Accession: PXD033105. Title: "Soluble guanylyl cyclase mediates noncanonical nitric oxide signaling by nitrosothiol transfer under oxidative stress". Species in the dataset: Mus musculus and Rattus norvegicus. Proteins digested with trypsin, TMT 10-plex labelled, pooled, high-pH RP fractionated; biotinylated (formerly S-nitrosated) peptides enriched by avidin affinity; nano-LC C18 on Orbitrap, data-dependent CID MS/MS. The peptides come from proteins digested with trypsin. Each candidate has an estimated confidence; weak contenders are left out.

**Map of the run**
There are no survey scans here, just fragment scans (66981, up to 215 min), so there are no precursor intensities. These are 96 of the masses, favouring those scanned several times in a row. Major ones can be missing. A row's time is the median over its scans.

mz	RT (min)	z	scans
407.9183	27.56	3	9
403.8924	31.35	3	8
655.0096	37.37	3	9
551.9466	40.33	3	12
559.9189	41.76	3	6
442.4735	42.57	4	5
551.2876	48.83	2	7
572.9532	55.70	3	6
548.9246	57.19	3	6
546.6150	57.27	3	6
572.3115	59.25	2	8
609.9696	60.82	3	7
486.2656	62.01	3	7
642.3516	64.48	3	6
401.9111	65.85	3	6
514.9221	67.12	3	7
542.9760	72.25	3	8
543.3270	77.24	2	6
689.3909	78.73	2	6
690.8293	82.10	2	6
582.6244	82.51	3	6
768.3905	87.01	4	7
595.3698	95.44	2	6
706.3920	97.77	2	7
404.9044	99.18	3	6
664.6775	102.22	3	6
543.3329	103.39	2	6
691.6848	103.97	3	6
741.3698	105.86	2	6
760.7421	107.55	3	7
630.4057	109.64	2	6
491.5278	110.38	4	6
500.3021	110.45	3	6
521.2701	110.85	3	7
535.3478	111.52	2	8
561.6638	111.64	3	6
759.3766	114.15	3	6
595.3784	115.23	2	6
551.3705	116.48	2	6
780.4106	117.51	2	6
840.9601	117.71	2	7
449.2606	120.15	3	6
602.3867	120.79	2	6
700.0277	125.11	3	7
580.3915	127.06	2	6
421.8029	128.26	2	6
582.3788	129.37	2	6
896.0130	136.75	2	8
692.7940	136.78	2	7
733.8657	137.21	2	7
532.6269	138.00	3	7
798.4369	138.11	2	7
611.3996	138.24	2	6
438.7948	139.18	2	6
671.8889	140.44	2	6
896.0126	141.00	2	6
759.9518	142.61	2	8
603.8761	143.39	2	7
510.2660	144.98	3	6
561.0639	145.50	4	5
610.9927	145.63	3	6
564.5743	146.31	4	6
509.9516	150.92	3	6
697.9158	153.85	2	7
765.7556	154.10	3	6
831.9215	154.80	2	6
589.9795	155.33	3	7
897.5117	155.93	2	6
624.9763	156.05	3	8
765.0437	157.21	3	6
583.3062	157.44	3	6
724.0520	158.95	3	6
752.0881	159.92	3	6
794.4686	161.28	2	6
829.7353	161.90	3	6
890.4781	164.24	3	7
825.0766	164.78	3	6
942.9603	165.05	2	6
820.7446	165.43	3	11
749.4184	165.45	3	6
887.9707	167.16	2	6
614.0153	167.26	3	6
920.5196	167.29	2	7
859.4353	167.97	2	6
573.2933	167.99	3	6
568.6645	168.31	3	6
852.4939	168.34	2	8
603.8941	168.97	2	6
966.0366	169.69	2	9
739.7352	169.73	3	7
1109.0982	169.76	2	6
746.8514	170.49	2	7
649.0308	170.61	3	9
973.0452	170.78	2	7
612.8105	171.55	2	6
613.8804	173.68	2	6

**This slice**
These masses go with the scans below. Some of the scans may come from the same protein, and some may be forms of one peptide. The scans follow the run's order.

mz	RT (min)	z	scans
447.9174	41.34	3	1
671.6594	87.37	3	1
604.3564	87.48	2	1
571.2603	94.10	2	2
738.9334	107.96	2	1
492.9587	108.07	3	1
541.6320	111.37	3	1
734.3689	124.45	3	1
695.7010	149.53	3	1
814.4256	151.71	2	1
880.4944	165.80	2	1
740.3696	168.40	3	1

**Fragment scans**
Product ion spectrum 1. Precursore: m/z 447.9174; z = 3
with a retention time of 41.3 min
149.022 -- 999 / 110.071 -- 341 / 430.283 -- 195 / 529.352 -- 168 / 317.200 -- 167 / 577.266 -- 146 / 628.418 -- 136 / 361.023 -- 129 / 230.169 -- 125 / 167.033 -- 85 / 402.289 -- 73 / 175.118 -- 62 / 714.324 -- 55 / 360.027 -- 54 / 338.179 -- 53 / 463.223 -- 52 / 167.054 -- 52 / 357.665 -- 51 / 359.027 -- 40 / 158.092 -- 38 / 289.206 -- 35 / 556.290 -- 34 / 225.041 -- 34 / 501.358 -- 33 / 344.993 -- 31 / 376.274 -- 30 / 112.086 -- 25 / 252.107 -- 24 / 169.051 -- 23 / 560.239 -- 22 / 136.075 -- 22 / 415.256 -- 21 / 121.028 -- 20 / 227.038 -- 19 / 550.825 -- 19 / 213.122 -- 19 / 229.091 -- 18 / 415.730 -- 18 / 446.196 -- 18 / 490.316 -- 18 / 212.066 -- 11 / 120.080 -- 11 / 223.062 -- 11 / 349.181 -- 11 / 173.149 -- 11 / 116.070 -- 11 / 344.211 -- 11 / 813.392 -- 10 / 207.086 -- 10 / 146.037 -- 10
Putative IDs:
#1 (+229.16)-SLVVHNNSSR: very strong, 99%
Protein: Nibrin (Nbn, Q9JIL9, Rattus norvegicus)
Marked peaks:
immonium H: 110.07
b2: 430.28
b3: 529.35
b1: 317.20
y5: 577.27
b4: 628.42
tag ion: 230.17
a2: 402.29
y1: 175.12
y6: 714.32
y4: 463.22
y6++: 357.67
y1-NH3: 158.09
a1: 289.21
a3: 501.36
immonium R-NH3: 112.09
int HN: 252.11
y5-NH3: 560.24
int NN: 229.09
y4-NH3: 446.20
y3: 349.18
y7: 813.39

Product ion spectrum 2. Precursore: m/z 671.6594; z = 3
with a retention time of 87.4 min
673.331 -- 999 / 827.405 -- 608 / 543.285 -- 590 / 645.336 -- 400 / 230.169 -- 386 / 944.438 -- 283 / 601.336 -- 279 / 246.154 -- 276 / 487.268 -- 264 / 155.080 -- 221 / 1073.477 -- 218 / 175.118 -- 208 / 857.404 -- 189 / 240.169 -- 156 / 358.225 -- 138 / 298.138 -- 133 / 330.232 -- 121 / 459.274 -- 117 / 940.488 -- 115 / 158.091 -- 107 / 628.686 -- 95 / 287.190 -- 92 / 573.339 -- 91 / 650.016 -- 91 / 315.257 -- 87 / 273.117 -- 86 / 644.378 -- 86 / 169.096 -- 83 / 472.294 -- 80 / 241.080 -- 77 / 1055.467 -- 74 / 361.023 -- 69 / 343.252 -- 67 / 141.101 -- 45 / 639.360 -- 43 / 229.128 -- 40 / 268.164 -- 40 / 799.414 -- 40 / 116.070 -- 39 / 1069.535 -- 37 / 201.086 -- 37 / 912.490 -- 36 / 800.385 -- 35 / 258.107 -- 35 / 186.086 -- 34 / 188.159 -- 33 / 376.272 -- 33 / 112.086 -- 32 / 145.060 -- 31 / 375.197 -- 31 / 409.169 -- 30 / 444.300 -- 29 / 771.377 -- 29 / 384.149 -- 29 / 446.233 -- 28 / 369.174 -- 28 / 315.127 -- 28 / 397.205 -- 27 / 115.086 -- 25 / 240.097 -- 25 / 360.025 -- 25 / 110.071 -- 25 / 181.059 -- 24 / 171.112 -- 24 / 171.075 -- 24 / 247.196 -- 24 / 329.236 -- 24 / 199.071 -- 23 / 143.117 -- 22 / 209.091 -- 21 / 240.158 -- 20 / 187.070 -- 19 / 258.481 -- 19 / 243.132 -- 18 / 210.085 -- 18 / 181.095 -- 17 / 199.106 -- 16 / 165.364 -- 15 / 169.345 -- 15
Putative IDs:
#1 (+229.16)-GAEGEPGIESGQEPAEAR: very strong, 99%
Protein: Next to BRCA1 gene 1 protein (Nbr1, Q501R9, Rattus norvegicus)
Marked peaks:
b5: 673.33
b7: 827.41
y5: 543.29
a5: 645.34
tag ion: 230.17
y9: 944.44
y2: 246.15
b3: 487.27
int PG: 155.08
y10: 1073.48
y1: 175.12
y8: 857.40
b2: 358.23
int EPA: 298.14
a2: 330.23
a3: 459.27
b8: 940.49
y1-NH3: 158.09
b1: 287.19
int SGQ: 273.12
int PA: 169.10
y10-H2O: 1055.47
int PA-CO: 141.10
y2-NH3: 229.13
int PGI: 268.16
a7: 799.41
b9: 1069.54
int AE: 201.09
a8: 912.49
y7: 800.39
int QE: 258.11
int GQ: 186.09
immonium R-NH3: 112.09
int SG: 145.06
y3: 375.20
y4: 446.23
int PAEA: 369.17
int GQE: 315.13
int EPGI: 397.21
int QE-H2O: 240.10
int GI: 171.11
int GI-CO: 143.12
int EG: 187.07
int IE: 243.13

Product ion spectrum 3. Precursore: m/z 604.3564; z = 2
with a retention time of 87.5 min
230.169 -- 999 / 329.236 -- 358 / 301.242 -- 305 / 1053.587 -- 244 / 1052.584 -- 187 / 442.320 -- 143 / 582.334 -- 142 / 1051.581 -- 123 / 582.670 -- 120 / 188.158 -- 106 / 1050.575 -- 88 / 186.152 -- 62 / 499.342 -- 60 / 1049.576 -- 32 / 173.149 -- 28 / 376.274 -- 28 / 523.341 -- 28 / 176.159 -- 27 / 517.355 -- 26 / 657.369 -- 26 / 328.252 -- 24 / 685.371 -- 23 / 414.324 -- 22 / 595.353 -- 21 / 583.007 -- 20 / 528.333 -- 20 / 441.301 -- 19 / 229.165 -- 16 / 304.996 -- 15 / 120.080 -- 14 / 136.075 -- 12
Putative IDs: no peptide assigned

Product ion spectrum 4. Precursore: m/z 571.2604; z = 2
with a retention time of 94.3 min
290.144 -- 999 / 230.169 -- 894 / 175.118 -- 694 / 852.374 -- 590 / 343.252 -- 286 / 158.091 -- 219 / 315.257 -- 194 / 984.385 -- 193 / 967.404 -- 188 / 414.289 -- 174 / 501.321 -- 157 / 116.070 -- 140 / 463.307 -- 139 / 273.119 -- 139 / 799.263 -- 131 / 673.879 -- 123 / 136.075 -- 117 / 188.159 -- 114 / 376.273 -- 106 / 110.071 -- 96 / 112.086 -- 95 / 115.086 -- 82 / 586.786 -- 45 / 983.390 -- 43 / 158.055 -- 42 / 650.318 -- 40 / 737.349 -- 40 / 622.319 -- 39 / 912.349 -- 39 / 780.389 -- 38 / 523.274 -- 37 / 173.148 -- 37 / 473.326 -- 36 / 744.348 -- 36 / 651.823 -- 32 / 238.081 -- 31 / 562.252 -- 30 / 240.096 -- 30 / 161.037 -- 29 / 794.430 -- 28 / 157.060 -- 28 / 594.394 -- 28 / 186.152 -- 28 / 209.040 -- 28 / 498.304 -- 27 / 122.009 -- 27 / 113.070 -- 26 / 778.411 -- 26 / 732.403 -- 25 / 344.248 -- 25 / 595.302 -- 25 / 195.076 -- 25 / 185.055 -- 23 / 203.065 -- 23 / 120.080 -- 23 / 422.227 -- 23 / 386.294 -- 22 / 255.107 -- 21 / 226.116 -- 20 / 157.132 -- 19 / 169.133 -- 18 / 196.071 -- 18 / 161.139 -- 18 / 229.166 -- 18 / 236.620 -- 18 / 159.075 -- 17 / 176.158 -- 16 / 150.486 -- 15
Putative IDs:
#1 (+229.16)-LASC(+45.99)SDDR: very strong, 99%
Protein: Probable cytosolic iron-sulfur protein assembly protein CIAO1 (Ciao1, Q5M7T1, Rattus norvegicus)
Marked peaks:
y2: 290.14
tag ion: 230.17
y1: 175.12
b6: 852.37
b1: 343.25
y1-NH3: 158.09
a1: 315.26
b7: 967.40
b2: 414.29
b3: 501.32
y2-NH3: 273.12
y7: 799.26
immonium R-NH3: 112.09
b4: 650.32
b5: 737.35
a4: 622.32
a3: 473.33
precursor-H2O++: 562.25
int SD-H2O: 185.06
int SD: 203.07
a2: 386.29
int AS: 159.08

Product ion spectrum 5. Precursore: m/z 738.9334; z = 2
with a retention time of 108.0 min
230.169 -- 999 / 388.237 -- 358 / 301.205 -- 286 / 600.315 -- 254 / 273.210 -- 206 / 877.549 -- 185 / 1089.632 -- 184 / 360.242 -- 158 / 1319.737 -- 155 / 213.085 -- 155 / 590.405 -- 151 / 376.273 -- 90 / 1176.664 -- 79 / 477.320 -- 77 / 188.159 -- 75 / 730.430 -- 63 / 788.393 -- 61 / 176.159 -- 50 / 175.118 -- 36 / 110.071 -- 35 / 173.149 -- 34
Putative IDs:
#1 (+229.16)-ASPDSTVLTK(+229.16): very strong, 99%
Protein: Next to BRCA1 gene 1 protein (Nbr1, Q501R9, Rattus norvegicus)
Marked peaks:
tag ion: 230.17
b2: 388.24
b1: 301.21
b4: 600.32
a1: 273.21
y6: 877.55
y8: 1089.63
a2: 360.24
int PD: 213.09
y3: 590.41
y1: 376.27
y9: 1176.66
y2: 477.32
b6: 788.39

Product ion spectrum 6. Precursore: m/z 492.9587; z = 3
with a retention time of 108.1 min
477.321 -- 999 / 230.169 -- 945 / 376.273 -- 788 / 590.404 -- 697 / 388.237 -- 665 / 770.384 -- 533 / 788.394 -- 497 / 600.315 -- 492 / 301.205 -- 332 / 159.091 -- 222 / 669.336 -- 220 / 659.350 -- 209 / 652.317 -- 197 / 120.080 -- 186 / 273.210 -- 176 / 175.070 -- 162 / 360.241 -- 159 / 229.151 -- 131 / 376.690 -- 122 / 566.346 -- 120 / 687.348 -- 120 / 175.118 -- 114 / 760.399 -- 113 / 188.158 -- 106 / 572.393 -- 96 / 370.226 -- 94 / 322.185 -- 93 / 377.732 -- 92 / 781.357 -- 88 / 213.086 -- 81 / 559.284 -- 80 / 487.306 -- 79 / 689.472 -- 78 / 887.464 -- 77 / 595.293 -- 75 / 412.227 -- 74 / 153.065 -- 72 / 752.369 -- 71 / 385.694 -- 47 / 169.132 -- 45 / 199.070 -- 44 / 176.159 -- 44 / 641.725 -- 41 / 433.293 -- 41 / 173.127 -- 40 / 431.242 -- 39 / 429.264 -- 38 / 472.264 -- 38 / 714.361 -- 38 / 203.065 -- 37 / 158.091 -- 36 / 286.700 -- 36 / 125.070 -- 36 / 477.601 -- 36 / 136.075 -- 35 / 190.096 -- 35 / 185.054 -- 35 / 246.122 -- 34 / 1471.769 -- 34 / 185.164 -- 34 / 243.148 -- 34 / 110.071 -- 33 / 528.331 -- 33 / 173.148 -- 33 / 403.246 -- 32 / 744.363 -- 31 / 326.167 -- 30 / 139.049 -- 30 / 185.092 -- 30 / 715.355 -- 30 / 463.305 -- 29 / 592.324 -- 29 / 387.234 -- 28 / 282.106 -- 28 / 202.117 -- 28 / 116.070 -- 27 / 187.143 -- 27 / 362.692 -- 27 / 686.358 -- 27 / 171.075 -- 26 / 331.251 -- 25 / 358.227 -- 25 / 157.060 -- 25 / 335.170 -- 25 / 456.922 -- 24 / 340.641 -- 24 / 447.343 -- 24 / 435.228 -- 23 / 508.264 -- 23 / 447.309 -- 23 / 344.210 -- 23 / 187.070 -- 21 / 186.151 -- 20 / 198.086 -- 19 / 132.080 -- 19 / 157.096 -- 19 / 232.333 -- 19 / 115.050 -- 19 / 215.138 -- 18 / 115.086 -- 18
Same neutral mass as scan 5, at another charge and at about the same time. Recurring here: scan 5's b1, b2, b4, b6, y1, y2 and y3.
Putative IDs:
#1 (+229.16)-ASPDSTVLTK(+229.16): very strong, 99%
Protein: Next to BRCA1 gene 1 protein (Nbr1, Q501R9, Rattus norvegicus)
Marked peaks:
y2: 477.32
tag ion: 230.17
y1: 376.27
y3: 590.40
b2: 388.24
b6-H2O: 770.38
b6: 788.39
b4: 600.32
b1: 301.21
b5-H2O: 669.34
a5: 659.35
a1: 273.21
int DS-CO: 175.07
a2: 360.24
b5: 687.35
a6: 760.40
y3-H2O: 572.39
b2-H2O: 370.23
int PD: 213.09
y4: 689.47
b7: 887.46
int DS: 203.07
y3-H2O++: 286.70
int DS-H2O: 185.05
int SP: 185.09
int LT-CO: 187.14
int SP-CO: 157.10
int LT: 215.14

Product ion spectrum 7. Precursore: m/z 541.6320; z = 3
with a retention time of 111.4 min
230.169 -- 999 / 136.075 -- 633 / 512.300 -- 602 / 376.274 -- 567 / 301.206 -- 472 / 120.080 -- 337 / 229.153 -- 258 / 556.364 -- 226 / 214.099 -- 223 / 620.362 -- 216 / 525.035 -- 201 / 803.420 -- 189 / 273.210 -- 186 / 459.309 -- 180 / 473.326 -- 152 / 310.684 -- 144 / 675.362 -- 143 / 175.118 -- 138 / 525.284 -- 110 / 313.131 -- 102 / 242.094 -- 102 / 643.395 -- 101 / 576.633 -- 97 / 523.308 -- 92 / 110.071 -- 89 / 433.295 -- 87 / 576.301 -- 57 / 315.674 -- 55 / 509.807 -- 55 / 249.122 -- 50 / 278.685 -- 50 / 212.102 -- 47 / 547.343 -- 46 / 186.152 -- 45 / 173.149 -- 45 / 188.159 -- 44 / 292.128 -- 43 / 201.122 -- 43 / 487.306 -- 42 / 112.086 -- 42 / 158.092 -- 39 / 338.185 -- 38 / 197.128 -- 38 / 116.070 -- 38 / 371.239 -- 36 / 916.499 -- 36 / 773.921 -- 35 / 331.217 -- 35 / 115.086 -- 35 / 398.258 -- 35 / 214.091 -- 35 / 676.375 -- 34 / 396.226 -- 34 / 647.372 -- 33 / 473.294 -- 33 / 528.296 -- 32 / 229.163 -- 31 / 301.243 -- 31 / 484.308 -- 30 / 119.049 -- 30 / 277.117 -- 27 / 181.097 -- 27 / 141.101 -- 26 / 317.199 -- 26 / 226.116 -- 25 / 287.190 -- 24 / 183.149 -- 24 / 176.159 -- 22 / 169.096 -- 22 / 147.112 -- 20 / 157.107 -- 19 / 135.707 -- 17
Putative IDs:
#1 (+229.16)-APNYQLSPM(+15.99)K(+229.16): strong, 90%
Protein: Nibrin (Nbn, Q9JIL9, Rattus norvegicus)
Marked peaks:
tag ion: 230.17
immonium Y: 136.08
b3: 512.30
y1: 376.27
b1: 301.21
y3-CH4SO: 556.36
y3: 620.36
b5: 803.42
a1: 273.21
y2-CH4SO: 459.31
y3++: 310.68
b4: 675.36
y4-CH4SO: 643.40
y2: 523.31
y3-CH4SO++: 278.69
int PN: 212.10
int YQ: 292.13
int LS: 201.12
b6: 916.50
b2: 398.26
a4: 647.37
a3: 484.31

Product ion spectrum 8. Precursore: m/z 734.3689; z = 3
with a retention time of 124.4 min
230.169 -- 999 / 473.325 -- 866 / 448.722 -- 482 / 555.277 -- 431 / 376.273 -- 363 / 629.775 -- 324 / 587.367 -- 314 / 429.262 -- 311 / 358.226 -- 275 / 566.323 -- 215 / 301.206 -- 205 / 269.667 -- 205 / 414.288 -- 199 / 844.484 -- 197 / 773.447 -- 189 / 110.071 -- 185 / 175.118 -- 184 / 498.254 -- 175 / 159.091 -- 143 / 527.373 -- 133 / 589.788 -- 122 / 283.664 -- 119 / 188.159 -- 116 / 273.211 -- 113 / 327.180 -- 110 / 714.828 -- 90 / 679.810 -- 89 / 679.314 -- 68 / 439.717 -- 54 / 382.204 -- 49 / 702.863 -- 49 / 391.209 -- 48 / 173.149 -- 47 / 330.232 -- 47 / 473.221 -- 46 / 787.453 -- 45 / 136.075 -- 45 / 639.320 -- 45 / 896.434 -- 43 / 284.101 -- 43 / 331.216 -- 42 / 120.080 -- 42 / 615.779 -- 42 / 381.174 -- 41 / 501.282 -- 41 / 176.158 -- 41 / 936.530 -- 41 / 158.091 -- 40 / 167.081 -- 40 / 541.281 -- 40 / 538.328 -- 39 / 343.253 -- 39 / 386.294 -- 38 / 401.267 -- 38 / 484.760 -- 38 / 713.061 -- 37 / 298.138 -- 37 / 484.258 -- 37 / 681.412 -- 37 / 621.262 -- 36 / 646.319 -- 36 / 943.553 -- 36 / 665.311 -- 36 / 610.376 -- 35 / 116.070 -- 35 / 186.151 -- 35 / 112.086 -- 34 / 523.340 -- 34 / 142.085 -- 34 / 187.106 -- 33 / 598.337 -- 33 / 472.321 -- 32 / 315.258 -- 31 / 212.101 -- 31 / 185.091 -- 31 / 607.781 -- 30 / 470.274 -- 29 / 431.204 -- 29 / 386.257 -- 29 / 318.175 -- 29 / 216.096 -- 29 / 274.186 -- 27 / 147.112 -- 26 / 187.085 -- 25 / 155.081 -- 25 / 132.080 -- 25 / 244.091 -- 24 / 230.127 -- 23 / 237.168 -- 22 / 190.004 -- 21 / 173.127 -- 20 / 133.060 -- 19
Putative IDs:
#1 (+229.16)-QAHSQDVNC(+45.99)VAWNPK(+229.16): very strong, 99%
Protein: Probable cytosolic iron-sulfur protein assembly protein CIAO1 (Ciao1, Q5M7T1, Rattus norvegicus)
Marked peaks:
tag ion: 230.17
y2: 473.33
b6++: 448.72
b8++: 555.28
y1: 376.27
b9++: 629.78
y3: 587.37
b2: 429.26
b1: 358.23
b3: 566.32
y5: 844.48
y4: 773.45
immonium H: 110.07
b7++: 498.25
immonium W: 159.09
b3++: 283.66
b4++: 327.18
b11++: 714.83
b10++ isotope: 679.81
b10++: 679.31
b6-H2O++: 439.72
b5-H2O++: 382.20
b5++: 391.21
a1: 330.23
b6: 896.43
a3: 538.33
a2: 401.27
b9-NH3++: 621.26
y6: 943.55
int NP: 212.10
b4-H2O++: 318.18
int SQ: 216.10
int QD: 244.09
y2++: 237.17

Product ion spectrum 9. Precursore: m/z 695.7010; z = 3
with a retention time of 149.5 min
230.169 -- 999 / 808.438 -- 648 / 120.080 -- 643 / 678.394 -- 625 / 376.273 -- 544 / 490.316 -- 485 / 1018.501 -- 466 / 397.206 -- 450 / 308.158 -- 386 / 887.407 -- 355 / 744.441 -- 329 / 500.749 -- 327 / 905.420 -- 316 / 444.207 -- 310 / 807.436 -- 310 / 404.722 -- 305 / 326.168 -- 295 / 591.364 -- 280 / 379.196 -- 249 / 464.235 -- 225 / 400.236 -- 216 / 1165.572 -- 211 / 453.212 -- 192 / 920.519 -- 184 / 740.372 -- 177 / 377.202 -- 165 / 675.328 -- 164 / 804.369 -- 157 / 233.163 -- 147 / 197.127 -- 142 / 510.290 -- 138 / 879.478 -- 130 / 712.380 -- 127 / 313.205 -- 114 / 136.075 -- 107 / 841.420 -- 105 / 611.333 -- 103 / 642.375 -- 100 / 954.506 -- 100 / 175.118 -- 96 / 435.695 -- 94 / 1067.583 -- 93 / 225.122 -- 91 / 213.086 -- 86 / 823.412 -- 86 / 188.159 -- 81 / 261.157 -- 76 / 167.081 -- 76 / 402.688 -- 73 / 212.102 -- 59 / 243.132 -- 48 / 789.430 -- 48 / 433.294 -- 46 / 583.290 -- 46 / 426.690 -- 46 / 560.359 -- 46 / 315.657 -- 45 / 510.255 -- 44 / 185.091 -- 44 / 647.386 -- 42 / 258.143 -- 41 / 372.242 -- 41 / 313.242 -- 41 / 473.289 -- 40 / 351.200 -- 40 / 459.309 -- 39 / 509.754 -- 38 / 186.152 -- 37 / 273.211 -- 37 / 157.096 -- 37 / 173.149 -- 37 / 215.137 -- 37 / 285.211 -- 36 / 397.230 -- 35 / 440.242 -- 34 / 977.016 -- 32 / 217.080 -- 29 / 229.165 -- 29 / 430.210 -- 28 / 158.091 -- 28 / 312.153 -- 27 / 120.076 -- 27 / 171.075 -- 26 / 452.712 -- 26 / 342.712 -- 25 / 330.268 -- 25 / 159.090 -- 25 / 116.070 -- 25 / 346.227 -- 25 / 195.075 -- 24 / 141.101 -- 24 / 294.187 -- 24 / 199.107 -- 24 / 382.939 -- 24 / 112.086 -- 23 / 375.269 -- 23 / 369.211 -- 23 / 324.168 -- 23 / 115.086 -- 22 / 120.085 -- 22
Putative IDs:
#1 (+229.16)-M(+15.99)SPNETLFLESTNK(+229.16): very strong, 99%
Protein: Ras-related GTP-binding protein C (Rragc, Q99K70, Mus musculus)
Marked peaks:
tag ion: 230.17
immonium F: 120.08
y4: 678.39
y1: 376.27
y2: 490.32
b7: 1018.50
b6-H2O: 887.41
b6: 905.42
y5: 807.44
y3: 591.36
b2: 464.24
b2-CH4SO: 400.24
b8: 1165.57
y6: 920.52
b5-CH4SO: 740.37
b1: 377.20
b4: 675.33
b5: 804.37
b6-CH4SO: 841.42
b4-CH4SO: 611.33
b7-CH4SO: 954.51
y7: 1067.58
y5-H2O: 789.43
y2-NH3: 473.29

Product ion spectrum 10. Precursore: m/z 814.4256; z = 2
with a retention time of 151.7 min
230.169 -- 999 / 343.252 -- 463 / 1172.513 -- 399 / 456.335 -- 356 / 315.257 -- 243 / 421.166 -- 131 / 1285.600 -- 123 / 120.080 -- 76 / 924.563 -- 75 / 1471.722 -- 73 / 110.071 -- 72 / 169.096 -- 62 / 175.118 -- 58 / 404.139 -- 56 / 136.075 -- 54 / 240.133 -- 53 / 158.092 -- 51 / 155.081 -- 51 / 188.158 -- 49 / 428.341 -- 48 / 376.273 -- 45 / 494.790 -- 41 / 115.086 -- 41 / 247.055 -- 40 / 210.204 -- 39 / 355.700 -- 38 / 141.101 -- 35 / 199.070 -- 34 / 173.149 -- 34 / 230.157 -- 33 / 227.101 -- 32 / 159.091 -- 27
Putative IDs:
#1 (+229.16)-LLPAASAAPGEPC(+45.99)R: strong, 90%
Protein: Nibrin (Nbn, Q9JIL9, Rattus norvegicus)
Marked peaks:
tag ion: 230.17
b1: 343.25
y12: 1172.51
b2: 456.34
a1: 315.26
y3: 421.17
y13: 1285.60
b8: 924.56
int PA: 169.10
y1: 175.12
y3-NH3: 404.14
int PAA: 240.13
y1-NH3: 158.09
int PG: 155.08
a2: 428.34
int PC(+45.99): 247.06
int PA-CO: 141.10
int EP: 227.10

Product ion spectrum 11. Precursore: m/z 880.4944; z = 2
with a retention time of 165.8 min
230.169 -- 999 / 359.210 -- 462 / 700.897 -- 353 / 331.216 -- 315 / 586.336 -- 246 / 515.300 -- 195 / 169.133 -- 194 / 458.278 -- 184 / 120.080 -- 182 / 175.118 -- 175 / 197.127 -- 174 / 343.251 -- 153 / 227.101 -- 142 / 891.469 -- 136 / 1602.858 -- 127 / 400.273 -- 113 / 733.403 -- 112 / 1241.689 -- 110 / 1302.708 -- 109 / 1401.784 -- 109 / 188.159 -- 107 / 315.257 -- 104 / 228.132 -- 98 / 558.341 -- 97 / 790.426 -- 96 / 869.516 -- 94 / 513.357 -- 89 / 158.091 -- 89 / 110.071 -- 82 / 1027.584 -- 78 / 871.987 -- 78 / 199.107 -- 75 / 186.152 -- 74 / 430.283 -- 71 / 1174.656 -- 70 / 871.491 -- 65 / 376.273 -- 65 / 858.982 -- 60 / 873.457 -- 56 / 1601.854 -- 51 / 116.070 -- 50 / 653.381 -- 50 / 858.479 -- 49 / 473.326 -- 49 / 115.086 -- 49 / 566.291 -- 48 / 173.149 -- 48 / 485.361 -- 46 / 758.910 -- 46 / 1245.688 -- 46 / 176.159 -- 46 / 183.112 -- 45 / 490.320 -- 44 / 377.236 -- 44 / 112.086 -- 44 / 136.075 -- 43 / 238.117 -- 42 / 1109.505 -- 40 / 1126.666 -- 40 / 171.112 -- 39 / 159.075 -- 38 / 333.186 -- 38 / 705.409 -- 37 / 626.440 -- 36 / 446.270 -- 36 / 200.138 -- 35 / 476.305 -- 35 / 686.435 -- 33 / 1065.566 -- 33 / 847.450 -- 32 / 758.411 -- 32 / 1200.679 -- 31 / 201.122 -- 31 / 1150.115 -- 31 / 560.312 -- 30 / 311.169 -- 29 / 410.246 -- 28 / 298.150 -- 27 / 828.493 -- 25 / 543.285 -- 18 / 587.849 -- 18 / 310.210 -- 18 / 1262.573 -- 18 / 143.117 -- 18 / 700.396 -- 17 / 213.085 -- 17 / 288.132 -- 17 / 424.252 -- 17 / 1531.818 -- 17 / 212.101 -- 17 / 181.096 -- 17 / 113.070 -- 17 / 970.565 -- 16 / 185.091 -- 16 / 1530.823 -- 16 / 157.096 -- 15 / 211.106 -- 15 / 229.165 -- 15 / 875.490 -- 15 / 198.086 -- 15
Putative IDs:
#1 (+229.16)-EVGAFGTPVINLGTR: very strong, 99%
Protein: Bifunctional UDP-N-acetylglucosamine 2-epimerase/N-acetylmannosamine kinase (Gne, O35826, Rattus norvegicus)
Marked peaks:
tag ion: 230.17
b1: 359.21
a1: 331.22
b4: 586.34
b3: 515.30
b2: 458.28
immonium F: 120.08
y1: 175.12
b7: 891.47
b5: 733.40
y13: 1302.71
y14: 1401.78
int VGA: 228.13
a4: 558.34
b6: 790.43
y8: 869.52
y1-NH3: 158.09
y10: 1027.58
precursor-NH3++: 871.99
a2: 430.28
y11: 1174.66
precursor-H2O++: 871.49
b7-H2O: 873.46
y12: 1245.69
immonium R-NH3: 112.09
y3: 333.19
a5: 705.41
y4: 446.27
b10: 1200.68
y5: 560.31
y5-NH3: 543.29
int PVI: 310.21
int PVIN: 424.25
y9: 970.57

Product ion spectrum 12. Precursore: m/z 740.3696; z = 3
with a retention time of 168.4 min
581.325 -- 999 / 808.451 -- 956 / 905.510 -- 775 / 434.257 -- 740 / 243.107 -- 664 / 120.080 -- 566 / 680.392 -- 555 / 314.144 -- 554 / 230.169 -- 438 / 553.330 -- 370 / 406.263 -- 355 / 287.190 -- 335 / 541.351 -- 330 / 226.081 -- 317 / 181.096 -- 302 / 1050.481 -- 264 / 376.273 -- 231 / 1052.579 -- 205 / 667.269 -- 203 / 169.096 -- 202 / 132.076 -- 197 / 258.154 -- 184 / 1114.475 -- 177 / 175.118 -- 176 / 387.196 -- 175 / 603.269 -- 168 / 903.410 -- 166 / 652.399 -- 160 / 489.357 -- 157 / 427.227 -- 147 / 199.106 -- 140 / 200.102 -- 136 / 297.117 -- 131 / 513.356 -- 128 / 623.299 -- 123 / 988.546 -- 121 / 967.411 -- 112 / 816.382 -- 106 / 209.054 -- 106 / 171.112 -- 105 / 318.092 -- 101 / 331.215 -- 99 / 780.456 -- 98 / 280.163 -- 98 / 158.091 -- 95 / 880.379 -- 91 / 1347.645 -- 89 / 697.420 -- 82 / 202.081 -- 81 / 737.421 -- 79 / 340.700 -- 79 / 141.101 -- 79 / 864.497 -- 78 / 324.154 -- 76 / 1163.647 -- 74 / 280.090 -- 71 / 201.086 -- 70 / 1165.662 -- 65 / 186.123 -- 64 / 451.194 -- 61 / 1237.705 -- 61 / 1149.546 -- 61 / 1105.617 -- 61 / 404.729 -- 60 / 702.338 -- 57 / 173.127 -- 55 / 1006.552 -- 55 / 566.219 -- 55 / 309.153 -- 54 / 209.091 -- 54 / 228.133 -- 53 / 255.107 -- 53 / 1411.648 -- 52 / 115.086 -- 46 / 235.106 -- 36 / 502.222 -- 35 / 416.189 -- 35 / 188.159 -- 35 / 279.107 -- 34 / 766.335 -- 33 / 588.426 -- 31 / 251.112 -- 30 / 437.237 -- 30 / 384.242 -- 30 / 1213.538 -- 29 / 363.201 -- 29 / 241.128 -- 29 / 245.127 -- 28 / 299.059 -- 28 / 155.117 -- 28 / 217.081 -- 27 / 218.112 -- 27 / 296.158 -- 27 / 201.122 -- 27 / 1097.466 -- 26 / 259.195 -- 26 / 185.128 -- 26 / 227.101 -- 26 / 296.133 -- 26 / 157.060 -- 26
Putative IDs:
#1 (+229.16)-GFFVQPTVFSNVTDEM(+15.99)R: very strong, 99%
Protein: Aldehyde dehydrogenase 1A1 (Aldh1a1, P51647, Rattus norvegicus) (or a close relative)
Marked peaks:
b3: 581.33
b5: 808.45
b6: 905.51
b2: 434.26
immonium F: 120.08
b4: 680.39
tag ion: 230.17
a3: 553.33
a2: 406.26
b1: 287.19
int PT-H2O: 181.10
y9-CH4SO: 1050.48
y5: 667.27
y2-CH4SO: 258.15
y9: 1114.48
y1: 175.12
y3-CH4SO: 387.20
y5-CH4SO: 603.27
y8-CH4SO: 903.41
a4: 652.40
int PT: 199.11
b7-H2O: 988.55
y8: 967.41
y7-CH4SO: 816.38
int PT-CO: 171.11
a5: 780.46
y1-NH3: 158.09
y7: 880.38
y12-CH4SO: 1347.65
int SN: 202.08
y3: 451.19
y10-CH4SO: 1149.55
b8: 1105.62
y6-CH4SO: 702.34
int TV-CO: 173.13
b7: 1006.55
y4: 566.22
int VQ: 228.13
y12: 1411.65
int FS: 235.11
y4-CH4SO: 502.22
y6: 766.34
y10: 1213.54
int TD: 217.08
int TV: 201.12
a1: 259.20

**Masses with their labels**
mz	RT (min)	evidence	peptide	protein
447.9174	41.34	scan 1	(+229.16)-SLVVHNNSSR	Nbn
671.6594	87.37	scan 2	(+229.16)-GAEGEPGIESGQEPAEAR	Nbr1
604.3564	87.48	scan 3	unknown	-
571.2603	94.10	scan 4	(+229.16)-LASC(+45.99)SDDR	Ciao1
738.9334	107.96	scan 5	(+229.16)-ASPDSTVLTK(+229.16)	Nbr1
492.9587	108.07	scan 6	(+229.16)-ASPDSTVLTK(+229.16)	Nbr1
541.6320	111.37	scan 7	(+229.16)-APNYQLSPM(+15.99)K(+229.16)	Nbn
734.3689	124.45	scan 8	(+229.16)-QAHSQDVNC(+45.99)VAWNPK(+229.16)	Ciao1
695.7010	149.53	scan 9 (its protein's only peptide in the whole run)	(+229.16)-M(+15.99)SPNETLFLESTNK(+229.16)	Rragc (rests on one peptide)
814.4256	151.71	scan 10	(+229.16)-LLPAASAAPGEPC(+45.99)R	Nbn
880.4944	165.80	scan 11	(+229.16)-EVGAFGTPVINLGTR	Gne
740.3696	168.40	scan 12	(+229.16)-GFFVQPTVFSNVTDEM(+15.99)R	Aldh1a1 (or a close relative)

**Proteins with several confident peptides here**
- Scans 1, 7 and 10: 3 peptides of Nibrin (Nbn, Q9JIL9, Rattus norvegicus). These scans cover residues 4-17, 427-436 and 659-668 of its 750 residues.
- Scans 2, 5 and 6: 2 peptides of Next to BRCA1 gene 1 protein (Nbr1, Q501R9, Rattus norvegicus). These scans cover residues 620-629 and 781-798 of its 983 residues.
- Scans 4 and 8: 2 peptides of Probable cytosolic iron-sulfur protein assembly protein CIAO1 (Ciao1, Q5M7T1, Rattus norvegicus). These scans cover residues 209-216 and 300-314 of its 339 residues.